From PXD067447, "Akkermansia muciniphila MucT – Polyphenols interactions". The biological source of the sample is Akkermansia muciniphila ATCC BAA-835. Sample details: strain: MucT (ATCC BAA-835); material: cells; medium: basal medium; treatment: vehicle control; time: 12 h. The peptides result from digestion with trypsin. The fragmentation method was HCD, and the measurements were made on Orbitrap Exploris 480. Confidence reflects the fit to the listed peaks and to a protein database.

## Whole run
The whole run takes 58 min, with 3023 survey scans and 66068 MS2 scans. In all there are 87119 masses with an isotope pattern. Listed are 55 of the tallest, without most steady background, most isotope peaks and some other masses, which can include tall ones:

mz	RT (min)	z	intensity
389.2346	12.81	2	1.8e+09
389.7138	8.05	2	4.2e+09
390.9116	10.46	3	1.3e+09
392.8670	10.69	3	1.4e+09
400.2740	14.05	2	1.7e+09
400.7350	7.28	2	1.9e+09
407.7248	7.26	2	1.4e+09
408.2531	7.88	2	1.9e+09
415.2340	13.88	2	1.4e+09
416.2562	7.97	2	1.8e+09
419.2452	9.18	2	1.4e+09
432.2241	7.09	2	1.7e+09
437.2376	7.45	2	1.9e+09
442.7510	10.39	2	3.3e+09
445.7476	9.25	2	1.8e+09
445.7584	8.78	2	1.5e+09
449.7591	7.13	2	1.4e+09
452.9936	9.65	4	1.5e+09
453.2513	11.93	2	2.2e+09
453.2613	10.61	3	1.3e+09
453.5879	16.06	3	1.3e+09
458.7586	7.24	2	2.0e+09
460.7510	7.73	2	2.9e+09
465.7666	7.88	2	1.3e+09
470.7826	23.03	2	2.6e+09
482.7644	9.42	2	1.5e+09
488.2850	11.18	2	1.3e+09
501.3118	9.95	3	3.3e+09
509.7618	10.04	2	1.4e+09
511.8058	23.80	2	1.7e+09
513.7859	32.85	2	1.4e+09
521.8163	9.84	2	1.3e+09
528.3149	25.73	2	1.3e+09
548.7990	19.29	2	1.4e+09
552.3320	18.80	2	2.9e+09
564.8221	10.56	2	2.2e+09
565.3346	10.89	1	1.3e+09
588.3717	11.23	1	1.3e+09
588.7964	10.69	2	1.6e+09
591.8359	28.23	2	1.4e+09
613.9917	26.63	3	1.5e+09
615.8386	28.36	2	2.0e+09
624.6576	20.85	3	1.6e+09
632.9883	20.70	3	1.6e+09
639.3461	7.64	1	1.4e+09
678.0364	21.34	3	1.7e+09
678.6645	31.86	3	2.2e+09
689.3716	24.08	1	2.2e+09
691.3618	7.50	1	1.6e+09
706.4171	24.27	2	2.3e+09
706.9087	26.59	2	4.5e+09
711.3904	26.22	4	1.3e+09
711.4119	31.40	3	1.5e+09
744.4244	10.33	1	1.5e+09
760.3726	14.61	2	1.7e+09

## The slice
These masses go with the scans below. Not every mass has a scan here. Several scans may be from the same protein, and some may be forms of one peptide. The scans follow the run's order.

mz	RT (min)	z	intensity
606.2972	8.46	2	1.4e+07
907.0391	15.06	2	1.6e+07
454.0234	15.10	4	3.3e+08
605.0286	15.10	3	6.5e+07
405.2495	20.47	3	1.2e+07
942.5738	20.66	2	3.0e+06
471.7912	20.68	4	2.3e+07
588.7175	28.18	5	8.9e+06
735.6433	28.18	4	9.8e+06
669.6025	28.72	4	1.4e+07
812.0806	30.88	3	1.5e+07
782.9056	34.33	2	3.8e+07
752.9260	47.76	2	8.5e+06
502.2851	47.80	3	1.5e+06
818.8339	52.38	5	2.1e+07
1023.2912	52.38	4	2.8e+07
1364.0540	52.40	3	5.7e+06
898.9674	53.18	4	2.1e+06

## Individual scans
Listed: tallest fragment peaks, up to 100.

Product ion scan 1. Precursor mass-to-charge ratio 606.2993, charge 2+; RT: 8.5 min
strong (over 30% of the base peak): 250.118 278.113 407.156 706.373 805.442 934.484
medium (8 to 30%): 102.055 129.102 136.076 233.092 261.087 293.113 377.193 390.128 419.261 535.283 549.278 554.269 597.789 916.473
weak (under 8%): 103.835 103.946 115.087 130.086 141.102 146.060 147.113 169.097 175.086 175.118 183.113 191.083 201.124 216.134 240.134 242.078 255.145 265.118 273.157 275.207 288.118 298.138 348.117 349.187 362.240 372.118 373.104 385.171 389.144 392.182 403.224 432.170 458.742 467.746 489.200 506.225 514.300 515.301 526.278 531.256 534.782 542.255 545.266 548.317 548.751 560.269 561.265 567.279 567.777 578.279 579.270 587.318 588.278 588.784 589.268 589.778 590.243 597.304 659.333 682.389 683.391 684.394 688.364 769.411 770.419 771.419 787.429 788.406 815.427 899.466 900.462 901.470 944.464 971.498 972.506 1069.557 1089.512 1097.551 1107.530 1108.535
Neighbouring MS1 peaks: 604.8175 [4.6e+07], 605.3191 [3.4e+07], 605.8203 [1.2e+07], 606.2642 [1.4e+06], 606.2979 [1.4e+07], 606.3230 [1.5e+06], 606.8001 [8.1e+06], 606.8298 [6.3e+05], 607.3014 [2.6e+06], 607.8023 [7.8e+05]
Peptide: NYEVTGEGSKK, probability 99%
Protein: Small ribosomal subunit protein uS8 (rpsH, B2UQM4)
Assignments:
a2	250.118
y9	934.484
y7	706.373
y8	805.442
b2	278.113
b3	407.156
imm(Y)	136.076
y9-H2O	916.473
y1-H2O	129.102
y4	419.261
y10++	549.278
prec-NH3++	597.789
int(YE)	293.113
b2-NH3	261.087
imm(E)	102.055
b3-NH3	390.128
y1	147.113
b5-H2O	589.268
y7-H2O	688.364
y8-H2O	787.429
y9++	467.746
int(YE-CO)	265.118
y2	275.207
int(VT)	201.124
b4	506.225
y9-H2O++	458.742
y10	1097.551
y1-NH3	130.086
b3-H2O	389.144
y3	362.240
int(SK)	216.134
b5-NH3	590.243
y6-H2O	587.318
y8++	403.224
int(TGE)	288.118
int(GSK)	273.157
int(YEV)	392.182
int(GSK-H2O)	255.145
b4-NH3	489.200
int(VT-H2O)	183.113

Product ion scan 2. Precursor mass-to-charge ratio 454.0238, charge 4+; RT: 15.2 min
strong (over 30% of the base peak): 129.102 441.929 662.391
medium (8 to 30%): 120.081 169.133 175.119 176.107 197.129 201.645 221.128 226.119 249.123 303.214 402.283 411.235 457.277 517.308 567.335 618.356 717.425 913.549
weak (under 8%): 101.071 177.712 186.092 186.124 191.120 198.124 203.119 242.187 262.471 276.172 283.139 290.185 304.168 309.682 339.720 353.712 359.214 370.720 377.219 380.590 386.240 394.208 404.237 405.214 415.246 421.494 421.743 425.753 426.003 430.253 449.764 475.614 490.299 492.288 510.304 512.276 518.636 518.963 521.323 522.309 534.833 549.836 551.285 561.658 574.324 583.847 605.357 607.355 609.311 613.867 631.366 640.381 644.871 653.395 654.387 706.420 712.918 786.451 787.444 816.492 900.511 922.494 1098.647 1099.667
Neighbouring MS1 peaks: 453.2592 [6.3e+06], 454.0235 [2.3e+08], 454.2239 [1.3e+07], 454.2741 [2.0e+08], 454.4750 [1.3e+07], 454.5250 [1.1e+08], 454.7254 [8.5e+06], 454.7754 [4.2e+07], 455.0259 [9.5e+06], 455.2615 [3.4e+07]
Peptide: IKFTPQGKPVVTDVKR, probability 99%
Protein: Small ribosomal subunit protein uS8 (rpsH, B2UQM4)
Assignments:
y12+++	441.929
y12++	662.391
y8	913.549
y5	618.356
y8++	457.277
int(FT-CO)	221.128
y6	717.425
y3++	201.645
y4	517.308
y15+++	567.335
int(PQ)	226.119
y3	402.283
int(PQGK)	411.235
int(FT)	249.123
int(PV-CO)	169.133
y2	303.214
imm(F)	120.081
y1	175.119
int(PV)	197.129
y10++	549.836
y13+++	475.614
b2	242.187
y15++++ isotope	426.003
b3-H2O++	186.124
y11++	613.867
y7	816.492
y13++	712.918
int(PQGKPV)	607.355
y11-NH3++	605.357
y6++	359.214
int(PQG)	283.139
y9++	521.323
int(KFT)	377.219
y15++++	425.753
b4	490.299
y5++	309.682
int(KF)	276.172
int(PQ-CO)	198.124
y14++	786.451
imm(Q)	101.071
b12-NH3++	640.381
prec-NH3++++	449.764

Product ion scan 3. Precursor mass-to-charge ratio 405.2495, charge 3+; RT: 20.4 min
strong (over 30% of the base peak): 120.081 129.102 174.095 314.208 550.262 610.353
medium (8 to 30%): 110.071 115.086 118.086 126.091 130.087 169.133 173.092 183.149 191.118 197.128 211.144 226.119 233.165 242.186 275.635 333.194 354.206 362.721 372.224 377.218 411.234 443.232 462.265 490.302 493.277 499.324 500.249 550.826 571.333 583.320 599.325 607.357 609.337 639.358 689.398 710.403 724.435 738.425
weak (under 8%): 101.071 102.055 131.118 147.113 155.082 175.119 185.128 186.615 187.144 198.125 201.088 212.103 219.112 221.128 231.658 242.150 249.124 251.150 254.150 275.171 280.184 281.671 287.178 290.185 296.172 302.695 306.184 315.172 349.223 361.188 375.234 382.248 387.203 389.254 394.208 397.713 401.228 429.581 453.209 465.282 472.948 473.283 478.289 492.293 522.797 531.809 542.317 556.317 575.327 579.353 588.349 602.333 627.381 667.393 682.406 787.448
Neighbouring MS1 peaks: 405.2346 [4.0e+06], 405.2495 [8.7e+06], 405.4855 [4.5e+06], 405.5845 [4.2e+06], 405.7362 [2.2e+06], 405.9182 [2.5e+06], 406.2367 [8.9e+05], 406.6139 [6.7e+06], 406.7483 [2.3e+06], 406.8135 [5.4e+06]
Against scan 2, this peptide measures about 599.34 Da lighter. Recurring here: that scan's b2 and b4. Moved by the same mass, divided by the ion's charge: that scan's y6 to 118.086 (y1 here), y8 to 314.208 (y3 here), y12++ to 362.721 (y7++ here).
Peptide: IKFTPQGKPVV, probability 99%
Protein: Small ribosomal subunit protein uS8 (rpsH, B2UQM4)
Assignments:
imm(F)	120.081
y3	314.208
y6-NH3	610.353
y5	499.324
b3-NH3	372.224
y1	118.086
y7++	362.721
int(PQGK)	411.234
b4	490.302
y7-NH3++	354.206
int(PQGKPV)	607.357
int(KFT)	377.218
b2	242.186
y10++	550.826
y7	724.435
imm(Q)	101.071
b3-NH3++	186.615
y6	627.381
y10-NH3++	542.317
int(GKPV)	382.248
b3	389.254

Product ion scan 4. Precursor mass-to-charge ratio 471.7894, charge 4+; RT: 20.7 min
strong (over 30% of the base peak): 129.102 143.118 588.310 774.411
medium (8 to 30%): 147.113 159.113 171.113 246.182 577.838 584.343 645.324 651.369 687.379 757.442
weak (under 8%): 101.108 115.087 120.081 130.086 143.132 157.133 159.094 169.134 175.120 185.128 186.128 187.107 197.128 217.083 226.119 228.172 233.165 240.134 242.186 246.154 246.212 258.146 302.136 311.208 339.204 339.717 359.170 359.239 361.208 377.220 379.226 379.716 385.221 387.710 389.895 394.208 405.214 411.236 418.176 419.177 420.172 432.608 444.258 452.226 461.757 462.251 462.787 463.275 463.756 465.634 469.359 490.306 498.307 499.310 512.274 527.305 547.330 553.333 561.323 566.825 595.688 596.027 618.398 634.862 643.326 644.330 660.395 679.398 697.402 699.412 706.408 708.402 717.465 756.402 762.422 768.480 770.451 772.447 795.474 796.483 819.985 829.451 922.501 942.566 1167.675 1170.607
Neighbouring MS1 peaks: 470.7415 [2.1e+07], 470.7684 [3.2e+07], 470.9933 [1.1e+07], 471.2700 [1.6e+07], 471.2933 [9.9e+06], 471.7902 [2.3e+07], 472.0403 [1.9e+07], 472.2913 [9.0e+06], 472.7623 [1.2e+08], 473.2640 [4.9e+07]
Peptide: VKIKFTPQGKPVVTDVK, probability 99%
Protein: Small ribosomal subunit protein uS8 (rpsH, B2UQM4)
Assignments:
y1-H2O	129.102
y2	246.182
y1	147.113
y7	757.442
y11++	584.343
y5	561.323
y4	462.251
y1-NH3	130.086
b2	228.172
imm(F)	120.081
b8	942.566
y14++	772.447
y7++	379.226
y13++	708.402
y16+++ isotope	596.027
b8-NH3++	463.275
b8-H2O++	462.787
b6++	359.239
y6	660.395
b6	717.465
y10-NH3++	527.305
y12++	634.862
y11	1167.675
y16+++	595.688
y11+++	389.895
y3	361.208
b15++	819.985
imm(K)	101.108
Probable co-eluting peptide: GISVDNIAR (2+), giving b2 171.113, y1 175.120, y2 246.154, b3 258.146, y5 588.310, y6 687.379, y7 774.411

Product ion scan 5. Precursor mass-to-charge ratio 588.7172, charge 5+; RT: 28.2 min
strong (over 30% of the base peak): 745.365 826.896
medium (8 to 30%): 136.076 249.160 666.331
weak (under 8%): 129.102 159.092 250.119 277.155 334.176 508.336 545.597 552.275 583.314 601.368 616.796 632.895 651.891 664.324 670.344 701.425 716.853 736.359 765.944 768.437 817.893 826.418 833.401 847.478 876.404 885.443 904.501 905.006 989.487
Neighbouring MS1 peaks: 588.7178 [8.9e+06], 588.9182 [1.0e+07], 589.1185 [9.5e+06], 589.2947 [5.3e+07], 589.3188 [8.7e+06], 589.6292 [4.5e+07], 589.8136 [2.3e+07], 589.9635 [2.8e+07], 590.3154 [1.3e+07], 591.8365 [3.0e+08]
Peptide: ILQEEGYIWNYEVTGEGSKKQIKVK, probability 90%
Protein: Small ribosomal subunit protein uS8 (rpsH, B2UQM4)
Assignments:
imm(Y)	136.076
y12++	651.891
imm(W)	159.092
y13++	701.425
y1-H2O	129.102
y14++	765.944
y11++	601.368
y15++	847.478
b7	833.401
y16++ isotope	905.006
y16++	904.501
b6	670.344
y9++	508.336

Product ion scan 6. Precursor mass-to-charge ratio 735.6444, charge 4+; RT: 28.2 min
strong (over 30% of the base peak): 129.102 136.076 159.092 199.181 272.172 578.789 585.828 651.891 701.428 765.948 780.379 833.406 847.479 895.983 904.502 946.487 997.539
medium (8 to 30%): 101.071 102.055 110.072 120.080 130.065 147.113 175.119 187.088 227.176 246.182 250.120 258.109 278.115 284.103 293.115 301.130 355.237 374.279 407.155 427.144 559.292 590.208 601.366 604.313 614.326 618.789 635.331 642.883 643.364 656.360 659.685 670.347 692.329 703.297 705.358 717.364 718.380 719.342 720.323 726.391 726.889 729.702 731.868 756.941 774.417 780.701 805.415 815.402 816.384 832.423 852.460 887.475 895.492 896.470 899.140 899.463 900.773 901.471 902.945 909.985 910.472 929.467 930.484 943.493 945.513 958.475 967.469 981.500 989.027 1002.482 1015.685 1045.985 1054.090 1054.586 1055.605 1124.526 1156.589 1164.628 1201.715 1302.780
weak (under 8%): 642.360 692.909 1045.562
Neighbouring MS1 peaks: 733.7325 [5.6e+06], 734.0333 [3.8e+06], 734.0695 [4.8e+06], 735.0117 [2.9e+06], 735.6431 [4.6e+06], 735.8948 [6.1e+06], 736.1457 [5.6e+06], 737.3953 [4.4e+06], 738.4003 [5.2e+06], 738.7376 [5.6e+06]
The same neutral mass as scan 5, in a different charge state and at about the same time. Recurring here: scan 5's b6, b7, y11++, y12++, y13++, y14++, y15++ and y16++.
Peptide: ILQEEGYIWNYEVTGEGSKKQIKVK, probability 99%
Protein: Small ribosomal subunit protein uS8 (rpsH, B2UQM4)
Assignments:
imm(W)	159.092
imm(Y)	136.076
y14++	765.948
y16++	904.502
y13++	701.428
y15++	847.479
y17++	997.539
y12++	651.891
y1-H2O	129.102
b7	833.406
a2	199.181
b8	946.487
y16-NH3++	895.983
y17-NH3++	989.027
y18++ isotope	1054.586
y11++	601.366
b2	227.176
b8-NH3	929.467
y14-H2O++	756.941
int(WN)	301.130
imm(Q)	101.071
b6	670.347
y18++	1054.090
a7	805.415
y11	1201.715
int(NYE)	407.155
y2	246.182
b7-NH3	816.384
y1	147.113
y12	1302.780
int(YE)	293.115
int(QE)	258.109
int(NY-CO)	250.120
y3	374.279
b3	355.237
b7-H2O	815.402
imm(E)	102.055
int(NY)	278.115
y16-H2O++	895.492
y12-H2O++	642.883
y13-NH3++	692.909
y18-NH3++	1045.562

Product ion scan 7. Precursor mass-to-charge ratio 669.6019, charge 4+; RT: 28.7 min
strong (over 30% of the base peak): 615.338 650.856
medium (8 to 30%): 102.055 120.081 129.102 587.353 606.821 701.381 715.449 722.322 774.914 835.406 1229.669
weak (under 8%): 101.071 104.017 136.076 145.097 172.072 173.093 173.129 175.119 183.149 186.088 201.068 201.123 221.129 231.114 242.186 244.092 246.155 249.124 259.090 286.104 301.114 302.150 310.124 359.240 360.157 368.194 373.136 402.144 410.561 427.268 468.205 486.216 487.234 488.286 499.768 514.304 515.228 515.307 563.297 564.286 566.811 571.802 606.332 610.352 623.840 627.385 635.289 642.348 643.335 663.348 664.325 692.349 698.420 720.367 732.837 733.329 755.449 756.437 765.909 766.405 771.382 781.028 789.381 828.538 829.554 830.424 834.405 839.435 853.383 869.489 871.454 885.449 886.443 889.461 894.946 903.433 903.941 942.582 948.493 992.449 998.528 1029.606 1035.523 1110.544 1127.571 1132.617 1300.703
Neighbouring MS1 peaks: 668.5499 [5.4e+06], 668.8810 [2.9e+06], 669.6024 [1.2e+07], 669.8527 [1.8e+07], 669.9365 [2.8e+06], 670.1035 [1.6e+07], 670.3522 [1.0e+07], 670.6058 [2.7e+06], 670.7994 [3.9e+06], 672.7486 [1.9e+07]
Peptide: LKNASLAGNEEFTAPCSNIKVEIAR, probability 99%
Protein: Small ribosomal subunit protein uS8 (rpsH, B2UQM4)
Assignments:
y11++	615.338
y12++	650.856
y13++	701.381
imm(F)	120.081
y14++	774.914
y11	1229.669
y6	715.449
imm(E)	102.055
y5	587.353
y11-NH3++	606.821
y15++	839.435
y11+++	410.561
b7	698.420
y10++	566.811
y4	488.286
int(FT-H2O)	231.114
y9++	515.307
b11	1127.571
b6	627.385
b9	869.489
y10	1132.617
y11-H2O++	606.332
int(FT)	249.124
int(TA-CO)	145.097
b10	998.528
y1	175.119
y7	828.538
int(NEE)	373.136
y15-H2O++	830.424
y9	1029.606
b2	242.186
int(PCSN)	402.144
int(SL)	201.123
b10++	499.768
y8	942.582
b5	514.304
y3	359.240
int(PCSNI)	515.228
int(FT-CO)	221.129
y12	1300.703
y12-NH3++	642.348
b8	755.449
b6-NH3	610.352
int(TA)	173.093
y14-NH3++	766.405
int(GN)	172.072
int(PC)	201.068
int(NA)	186.088
b4	427.268
b11-NH3	1110.544
y14-H2O++	765.909
int(NE)	244.092
b11++	564.286
int(GNE)	301.114
y2	246.155
int(SL-CO)	173.129
y16-H2O++	894.946
Probable co-eluting peptide: SSESLLSPEMMK (2+), giving y5 635.289, y6 722.322, y7 835.406, y8 948.493, y9 1035.523

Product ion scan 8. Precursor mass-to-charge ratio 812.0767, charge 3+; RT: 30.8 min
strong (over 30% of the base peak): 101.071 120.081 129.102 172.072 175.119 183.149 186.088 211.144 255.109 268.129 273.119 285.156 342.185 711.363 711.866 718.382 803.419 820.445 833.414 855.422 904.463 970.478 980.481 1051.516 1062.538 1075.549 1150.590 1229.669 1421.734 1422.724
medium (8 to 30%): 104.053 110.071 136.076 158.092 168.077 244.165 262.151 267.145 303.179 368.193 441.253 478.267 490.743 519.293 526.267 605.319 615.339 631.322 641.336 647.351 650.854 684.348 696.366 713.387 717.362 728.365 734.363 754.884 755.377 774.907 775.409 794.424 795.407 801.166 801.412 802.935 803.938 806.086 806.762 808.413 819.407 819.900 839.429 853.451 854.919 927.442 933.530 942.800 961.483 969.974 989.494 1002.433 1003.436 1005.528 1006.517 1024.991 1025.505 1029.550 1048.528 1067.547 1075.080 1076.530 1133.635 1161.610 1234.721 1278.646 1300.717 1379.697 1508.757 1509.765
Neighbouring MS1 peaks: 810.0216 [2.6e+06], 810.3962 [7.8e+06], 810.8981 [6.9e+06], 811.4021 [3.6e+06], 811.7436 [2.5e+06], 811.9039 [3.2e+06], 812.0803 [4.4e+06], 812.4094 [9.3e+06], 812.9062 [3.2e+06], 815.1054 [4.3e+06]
Compared with scan 7, this peptide measures about 241.17 Da lighter. The peaks in common include that scan's y1, y11, y11++, y12, y12++, y14++ and y15++.
Peptide: NASLAGNEEFTAPCSNIKVEIAR, probability 90%
Protein: Small ribosomal subunit protein uS8 (rpsH, B2UQM4)
Assignments:
b2	186.088
y18-H2O++	980.481
y11	1229.669
b3-H2O	255.109
b3	273.119
imm(F)	120.081
y1	175.119
y18++	989.494
y11++	615.339
y14++ isotope	775.409
a2	158.092
y19++	1024.991
y14++	774.907
y12	1300.717
b4-H2O	368.193
y15++	839.429
y12++	650.854
b2-H2O	168.077
Probable co-eluting peptide: GNTFAQIKTEDKDGYNAIQVAFDAQKESR (4+), giving b2 172.072, y2 262.151, y4 519.293, y5 647.351, y6 718.382, y7 833.414, y9 1051.516, y10 1150.590, y11 1278.646

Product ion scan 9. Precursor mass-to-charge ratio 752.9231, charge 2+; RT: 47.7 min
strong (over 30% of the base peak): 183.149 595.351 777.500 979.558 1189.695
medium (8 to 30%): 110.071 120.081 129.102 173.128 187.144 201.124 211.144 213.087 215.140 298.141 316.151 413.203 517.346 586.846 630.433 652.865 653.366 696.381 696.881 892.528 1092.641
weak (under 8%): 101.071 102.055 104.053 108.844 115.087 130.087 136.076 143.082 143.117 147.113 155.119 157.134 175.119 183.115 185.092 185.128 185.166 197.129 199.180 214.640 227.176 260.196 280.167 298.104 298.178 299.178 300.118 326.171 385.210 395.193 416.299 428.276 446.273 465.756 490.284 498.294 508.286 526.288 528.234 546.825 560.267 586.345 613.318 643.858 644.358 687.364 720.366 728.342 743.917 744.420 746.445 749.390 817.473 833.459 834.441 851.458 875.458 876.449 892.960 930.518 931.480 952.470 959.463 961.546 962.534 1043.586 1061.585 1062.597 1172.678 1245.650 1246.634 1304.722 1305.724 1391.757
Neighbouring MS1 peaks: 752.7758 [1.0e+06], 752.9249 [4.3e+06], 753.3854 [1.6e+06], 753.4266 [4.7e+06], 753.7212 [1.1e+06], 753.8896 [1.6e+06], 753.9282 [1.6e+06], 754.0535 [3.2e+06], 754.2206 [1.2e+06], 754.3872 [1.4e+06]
Peptide: LSDPISDFLTRLK, probability 99%
Protein: Small ribosomal subunit protein uS8 (rpsH, B2UQM4)
Assignments:
y10++	595.351
y8	979.558
y10	1189.695
int(PI-CO)	183.149
y6	777.500
b4	413.203
y11++ isotope	653.366
y7	892.528
y11++	652.865
y1-H2O	129.102
y9	1092.641
y12++ isotope	696.881
int(PI)	211.144
b3-H2O	298.141
b3	316.151
imm(F)	120.081
y4	517.346
y12++	696.381
y5	630.433
int(LT-CO)	187.144
b2	201.124
int(LT)	215.140
int(DP)	213.087
a2	173.128
y10-H2O++ isotope	586.846
y11 isotope	1305.724
y11	1304.722
b5	526.288
prec-H2O++ isotope	744.420
int(PIS)	298.178
a5	498.294
y8-NH3	962.534
y3	416.299
y10-H2O++	586.345
prec-H2O++	743.917
b2-H2O	183.115
y8-H2O	961.546
y1	147.113
int(DP-CO)	185.092
b4-H2O	395.193
int(DPI)	326.171
int(SDP)	300.118
y12	1391.757
y8++	490.284
y11-NH3++	644.358
y2	260.196
a4	385.210
y10-NH3	1172.678
b7	728.342
y9++	546.825
y11-H2O++	643.858
b11	1245.650
y1-NH3	130.087
int(LT-H2O)	197.129
b6	613.318
int(PIS-H2O)	280.167

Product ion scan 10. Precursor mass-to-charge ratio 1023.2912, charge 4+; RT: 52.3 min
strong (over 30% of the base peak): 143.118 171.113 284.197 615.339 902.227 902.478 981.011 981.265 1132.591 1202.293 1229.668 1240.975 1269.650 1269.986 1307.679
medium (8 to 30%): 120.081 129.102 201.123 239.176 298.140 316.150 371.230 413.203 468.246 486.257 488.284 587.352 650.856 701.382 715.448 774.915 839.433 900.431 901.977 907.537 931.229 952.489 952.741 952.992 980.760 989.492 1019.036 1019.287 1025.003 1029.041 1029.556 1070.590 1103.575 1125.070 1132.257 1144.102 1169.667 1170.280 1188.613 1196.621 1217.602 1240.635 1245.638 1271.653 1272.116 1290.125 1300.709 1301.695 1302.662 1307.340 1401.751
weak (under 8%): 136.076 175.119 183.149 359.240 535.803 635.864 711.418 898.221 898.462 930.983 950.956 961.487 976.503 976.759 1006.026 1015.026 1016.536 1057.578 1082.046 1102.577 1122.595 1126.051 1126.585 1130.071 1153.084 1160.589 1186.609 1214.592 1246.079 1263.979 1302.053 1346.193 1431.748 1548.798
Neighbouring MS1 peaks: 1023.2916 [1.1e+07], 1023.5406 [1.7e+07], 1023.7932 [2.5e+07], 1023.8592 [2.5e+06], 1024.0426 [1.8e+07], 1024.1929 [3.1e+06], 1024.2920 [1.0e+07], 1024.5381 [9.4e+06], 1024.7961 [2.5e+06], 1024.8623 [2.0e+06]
Relative to scan 7, this peptide measures about 1414.76 Da heavier. Recurring here: scan 7's y6, y11, y11++, y12, y12++, y13++, y14++ and y15++. Moved by the same mass, divided by the ion's charge: scan 7's b11++ to 1271.653 (b24++ here).
Peptide: AVLSDPISDFLTRLKNASLAGNEEFTAPCSNIKVEIAR, probability 99%
Protein: Small ribosomal subunit protein uS8 (rpsH, B2UQM4)
Assignments:
y11	1229.668
b2	171.113
a2	143.118
y35+++ isotope	1269.986
y33+++	1202.293
y11++	615.339
y36++++ isotope	981.011
y36++++ 2nd isotope	981.265
b3	284.197
y36+++ isotope	1307.679
y34+++ isotope	1240.975
y31+++ isotope	1132.591
y35+++	1269.650
int(LSD)	316.150
b5	486.257
y36++++	980.760
y12++	650.856
y12	1300.709
y18++	989.492
y19++	1025.003
int(LSD-H2O)	298.140
b5-H2O	468.246
y6	715.448
y35++++ 2nd isotope	952.992
imm(F)	120.081
prec-NH3++++ isotope	1019.287
y13	1401.751
y36+++	1307.340
b4	371.230
y5	587.352
y34+++	1240.635
prec-NH3++++	1019.036
y35++++ isotope	952.741
b24++	1271.653
int(LS)	201.123
y31+++	1132.257
y23++	1217.602
y14++	774.915
y4	488.284
y13++	701.382
int(LSDP)	413.203
y21++	1125.070
y35++++	952.489
y15++	839.433
y22++	1160.589
y1	175.119
y3	359.240
b9	898.462

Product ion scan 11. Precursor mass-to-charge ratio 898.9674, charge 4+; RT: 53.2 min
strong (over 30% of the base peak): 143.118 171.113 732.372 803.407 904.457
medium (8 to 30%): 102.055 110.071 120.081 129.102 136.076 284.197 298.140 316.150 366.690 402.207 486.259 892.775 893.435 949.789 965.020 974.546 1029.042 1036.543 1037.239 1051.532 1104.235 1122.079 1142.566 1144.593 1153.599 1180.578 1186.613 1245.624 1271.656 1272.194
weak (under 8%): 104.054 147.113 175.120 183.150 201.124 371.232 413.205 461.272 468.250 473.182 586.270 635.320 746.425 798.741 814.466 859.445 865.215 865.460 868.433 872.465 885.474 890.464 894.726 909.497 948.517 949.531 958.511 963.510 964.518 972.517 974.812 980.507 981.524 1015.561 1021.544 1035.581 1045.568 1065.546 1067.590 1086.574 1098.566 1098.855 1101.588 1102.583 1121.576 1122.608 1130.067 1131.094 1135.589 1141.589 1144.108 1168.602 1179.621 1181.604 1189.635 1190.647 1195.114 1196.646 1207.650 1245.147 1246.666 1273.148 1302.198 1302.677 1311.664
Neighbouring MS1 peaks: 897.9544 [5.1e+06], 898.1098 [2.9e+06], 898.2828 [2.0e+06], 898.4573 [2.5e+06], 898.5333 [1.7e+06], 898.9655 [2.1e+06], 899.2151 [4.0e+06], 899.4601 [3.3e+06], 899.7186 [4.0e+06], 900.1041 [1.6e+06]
Peptide: AVLSDPISDFLTRLKNASLAGNEEFTAPC[+71.0371]SNIK, probability 40%; alternatively none of these, probability 60%
Protein: Small ribosomal subunit protein uS8 (rpsH, B2UQM4), if the peptide is right
Assignments:
y6	732.372
a2	143.118
b2	171.113
y8	904.457
y7	803.407
imm(F)	120.081
y6++	366.690
y1-H2O	129.102
y9	1051.532
b3	284.197
b24++	1271.656
y10	1180.578
y28+++	1036.543
int(LSD)	316.150
b18++	965.020
imm(E)	102.055
y7++	402.207
int(LSD-H2O)	298.140
b5	486.259
y31+++	1141.589
int(LS)	201.124
b4	371.232
b5-H2O	468.250
y5	635.320
y1	147.113
int(PC[+71.0371]SNI)	586.270
int(LSDP)	413.205
int(PC[+71.0371]SN)	473.182
y4	461.272

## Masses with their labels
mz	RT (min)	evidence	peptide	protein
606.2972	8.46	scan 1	NYEVTGEGSKK	rpsH
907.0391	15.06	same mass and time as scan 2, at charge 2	IKFTPQGKPVVTDVKR	rpsH
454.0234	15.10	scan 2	IKFTPQGKPVVTDVKR	rpsH
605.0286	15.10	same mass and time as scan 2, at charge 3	IKFTPQGKPVVTDVKR	rpsH
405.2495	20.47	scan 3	IKFTPQGKPVV	rpsH
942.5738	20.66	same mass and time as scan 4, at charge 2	VKIKFTPQGKPVVTDVK	rpsH
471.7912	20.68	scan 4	VKIKFTPQGKPVVTDVK	rpsH
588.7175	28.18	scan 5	ILQEEGYIWNYEVTGEGSKKQIKVK	rpsH
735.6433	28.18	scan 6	ILQEEGYIWNYEVTGEGSKKQIKVK	rpsH
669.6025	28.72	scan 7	LKNASLAGNEEFTAPCSNIKVEIAR	rpsH
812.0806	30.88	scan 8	NASLAGNEEFTAPCSNIKVEIAR	rpsH
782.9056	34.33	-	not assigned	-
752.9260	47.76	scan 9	LSDPISDFLTRLK	rpsH
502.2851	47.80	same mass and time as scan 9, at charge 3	LSDPISDFLTRLK	rpsH
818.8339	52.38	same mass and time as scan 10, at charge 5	AVLSDPISDFLTRLKNASLAGNEEFTAPCSNIKVEIAR	rpsH
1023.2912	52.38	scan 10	AVLSDPISDFLTRLKNASLAGNEEFTAPCSNIKVEIAR	rpsH
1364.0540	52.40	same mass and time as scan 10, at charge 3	AVLSDPISDFLTRLKNASLAGNEEFTAPCSNIKVEIAR	rpsH
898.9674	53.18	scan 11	AVLSDPISDFLTRLKNASLAGNEEFTAPC[+71.0371]SNIK (only a guess)	rpsH, if the peptide is right

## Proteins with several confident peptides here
- Scans 1, 2, 3, 4, 5, 6, 7, 8, 9 and 10: 9 peptides of Small ribosomal subunit protein uS8 (rpsH, B2UQM4). These scans cover residues 2-80 of its 133 residues. Scan 11 may belong here too.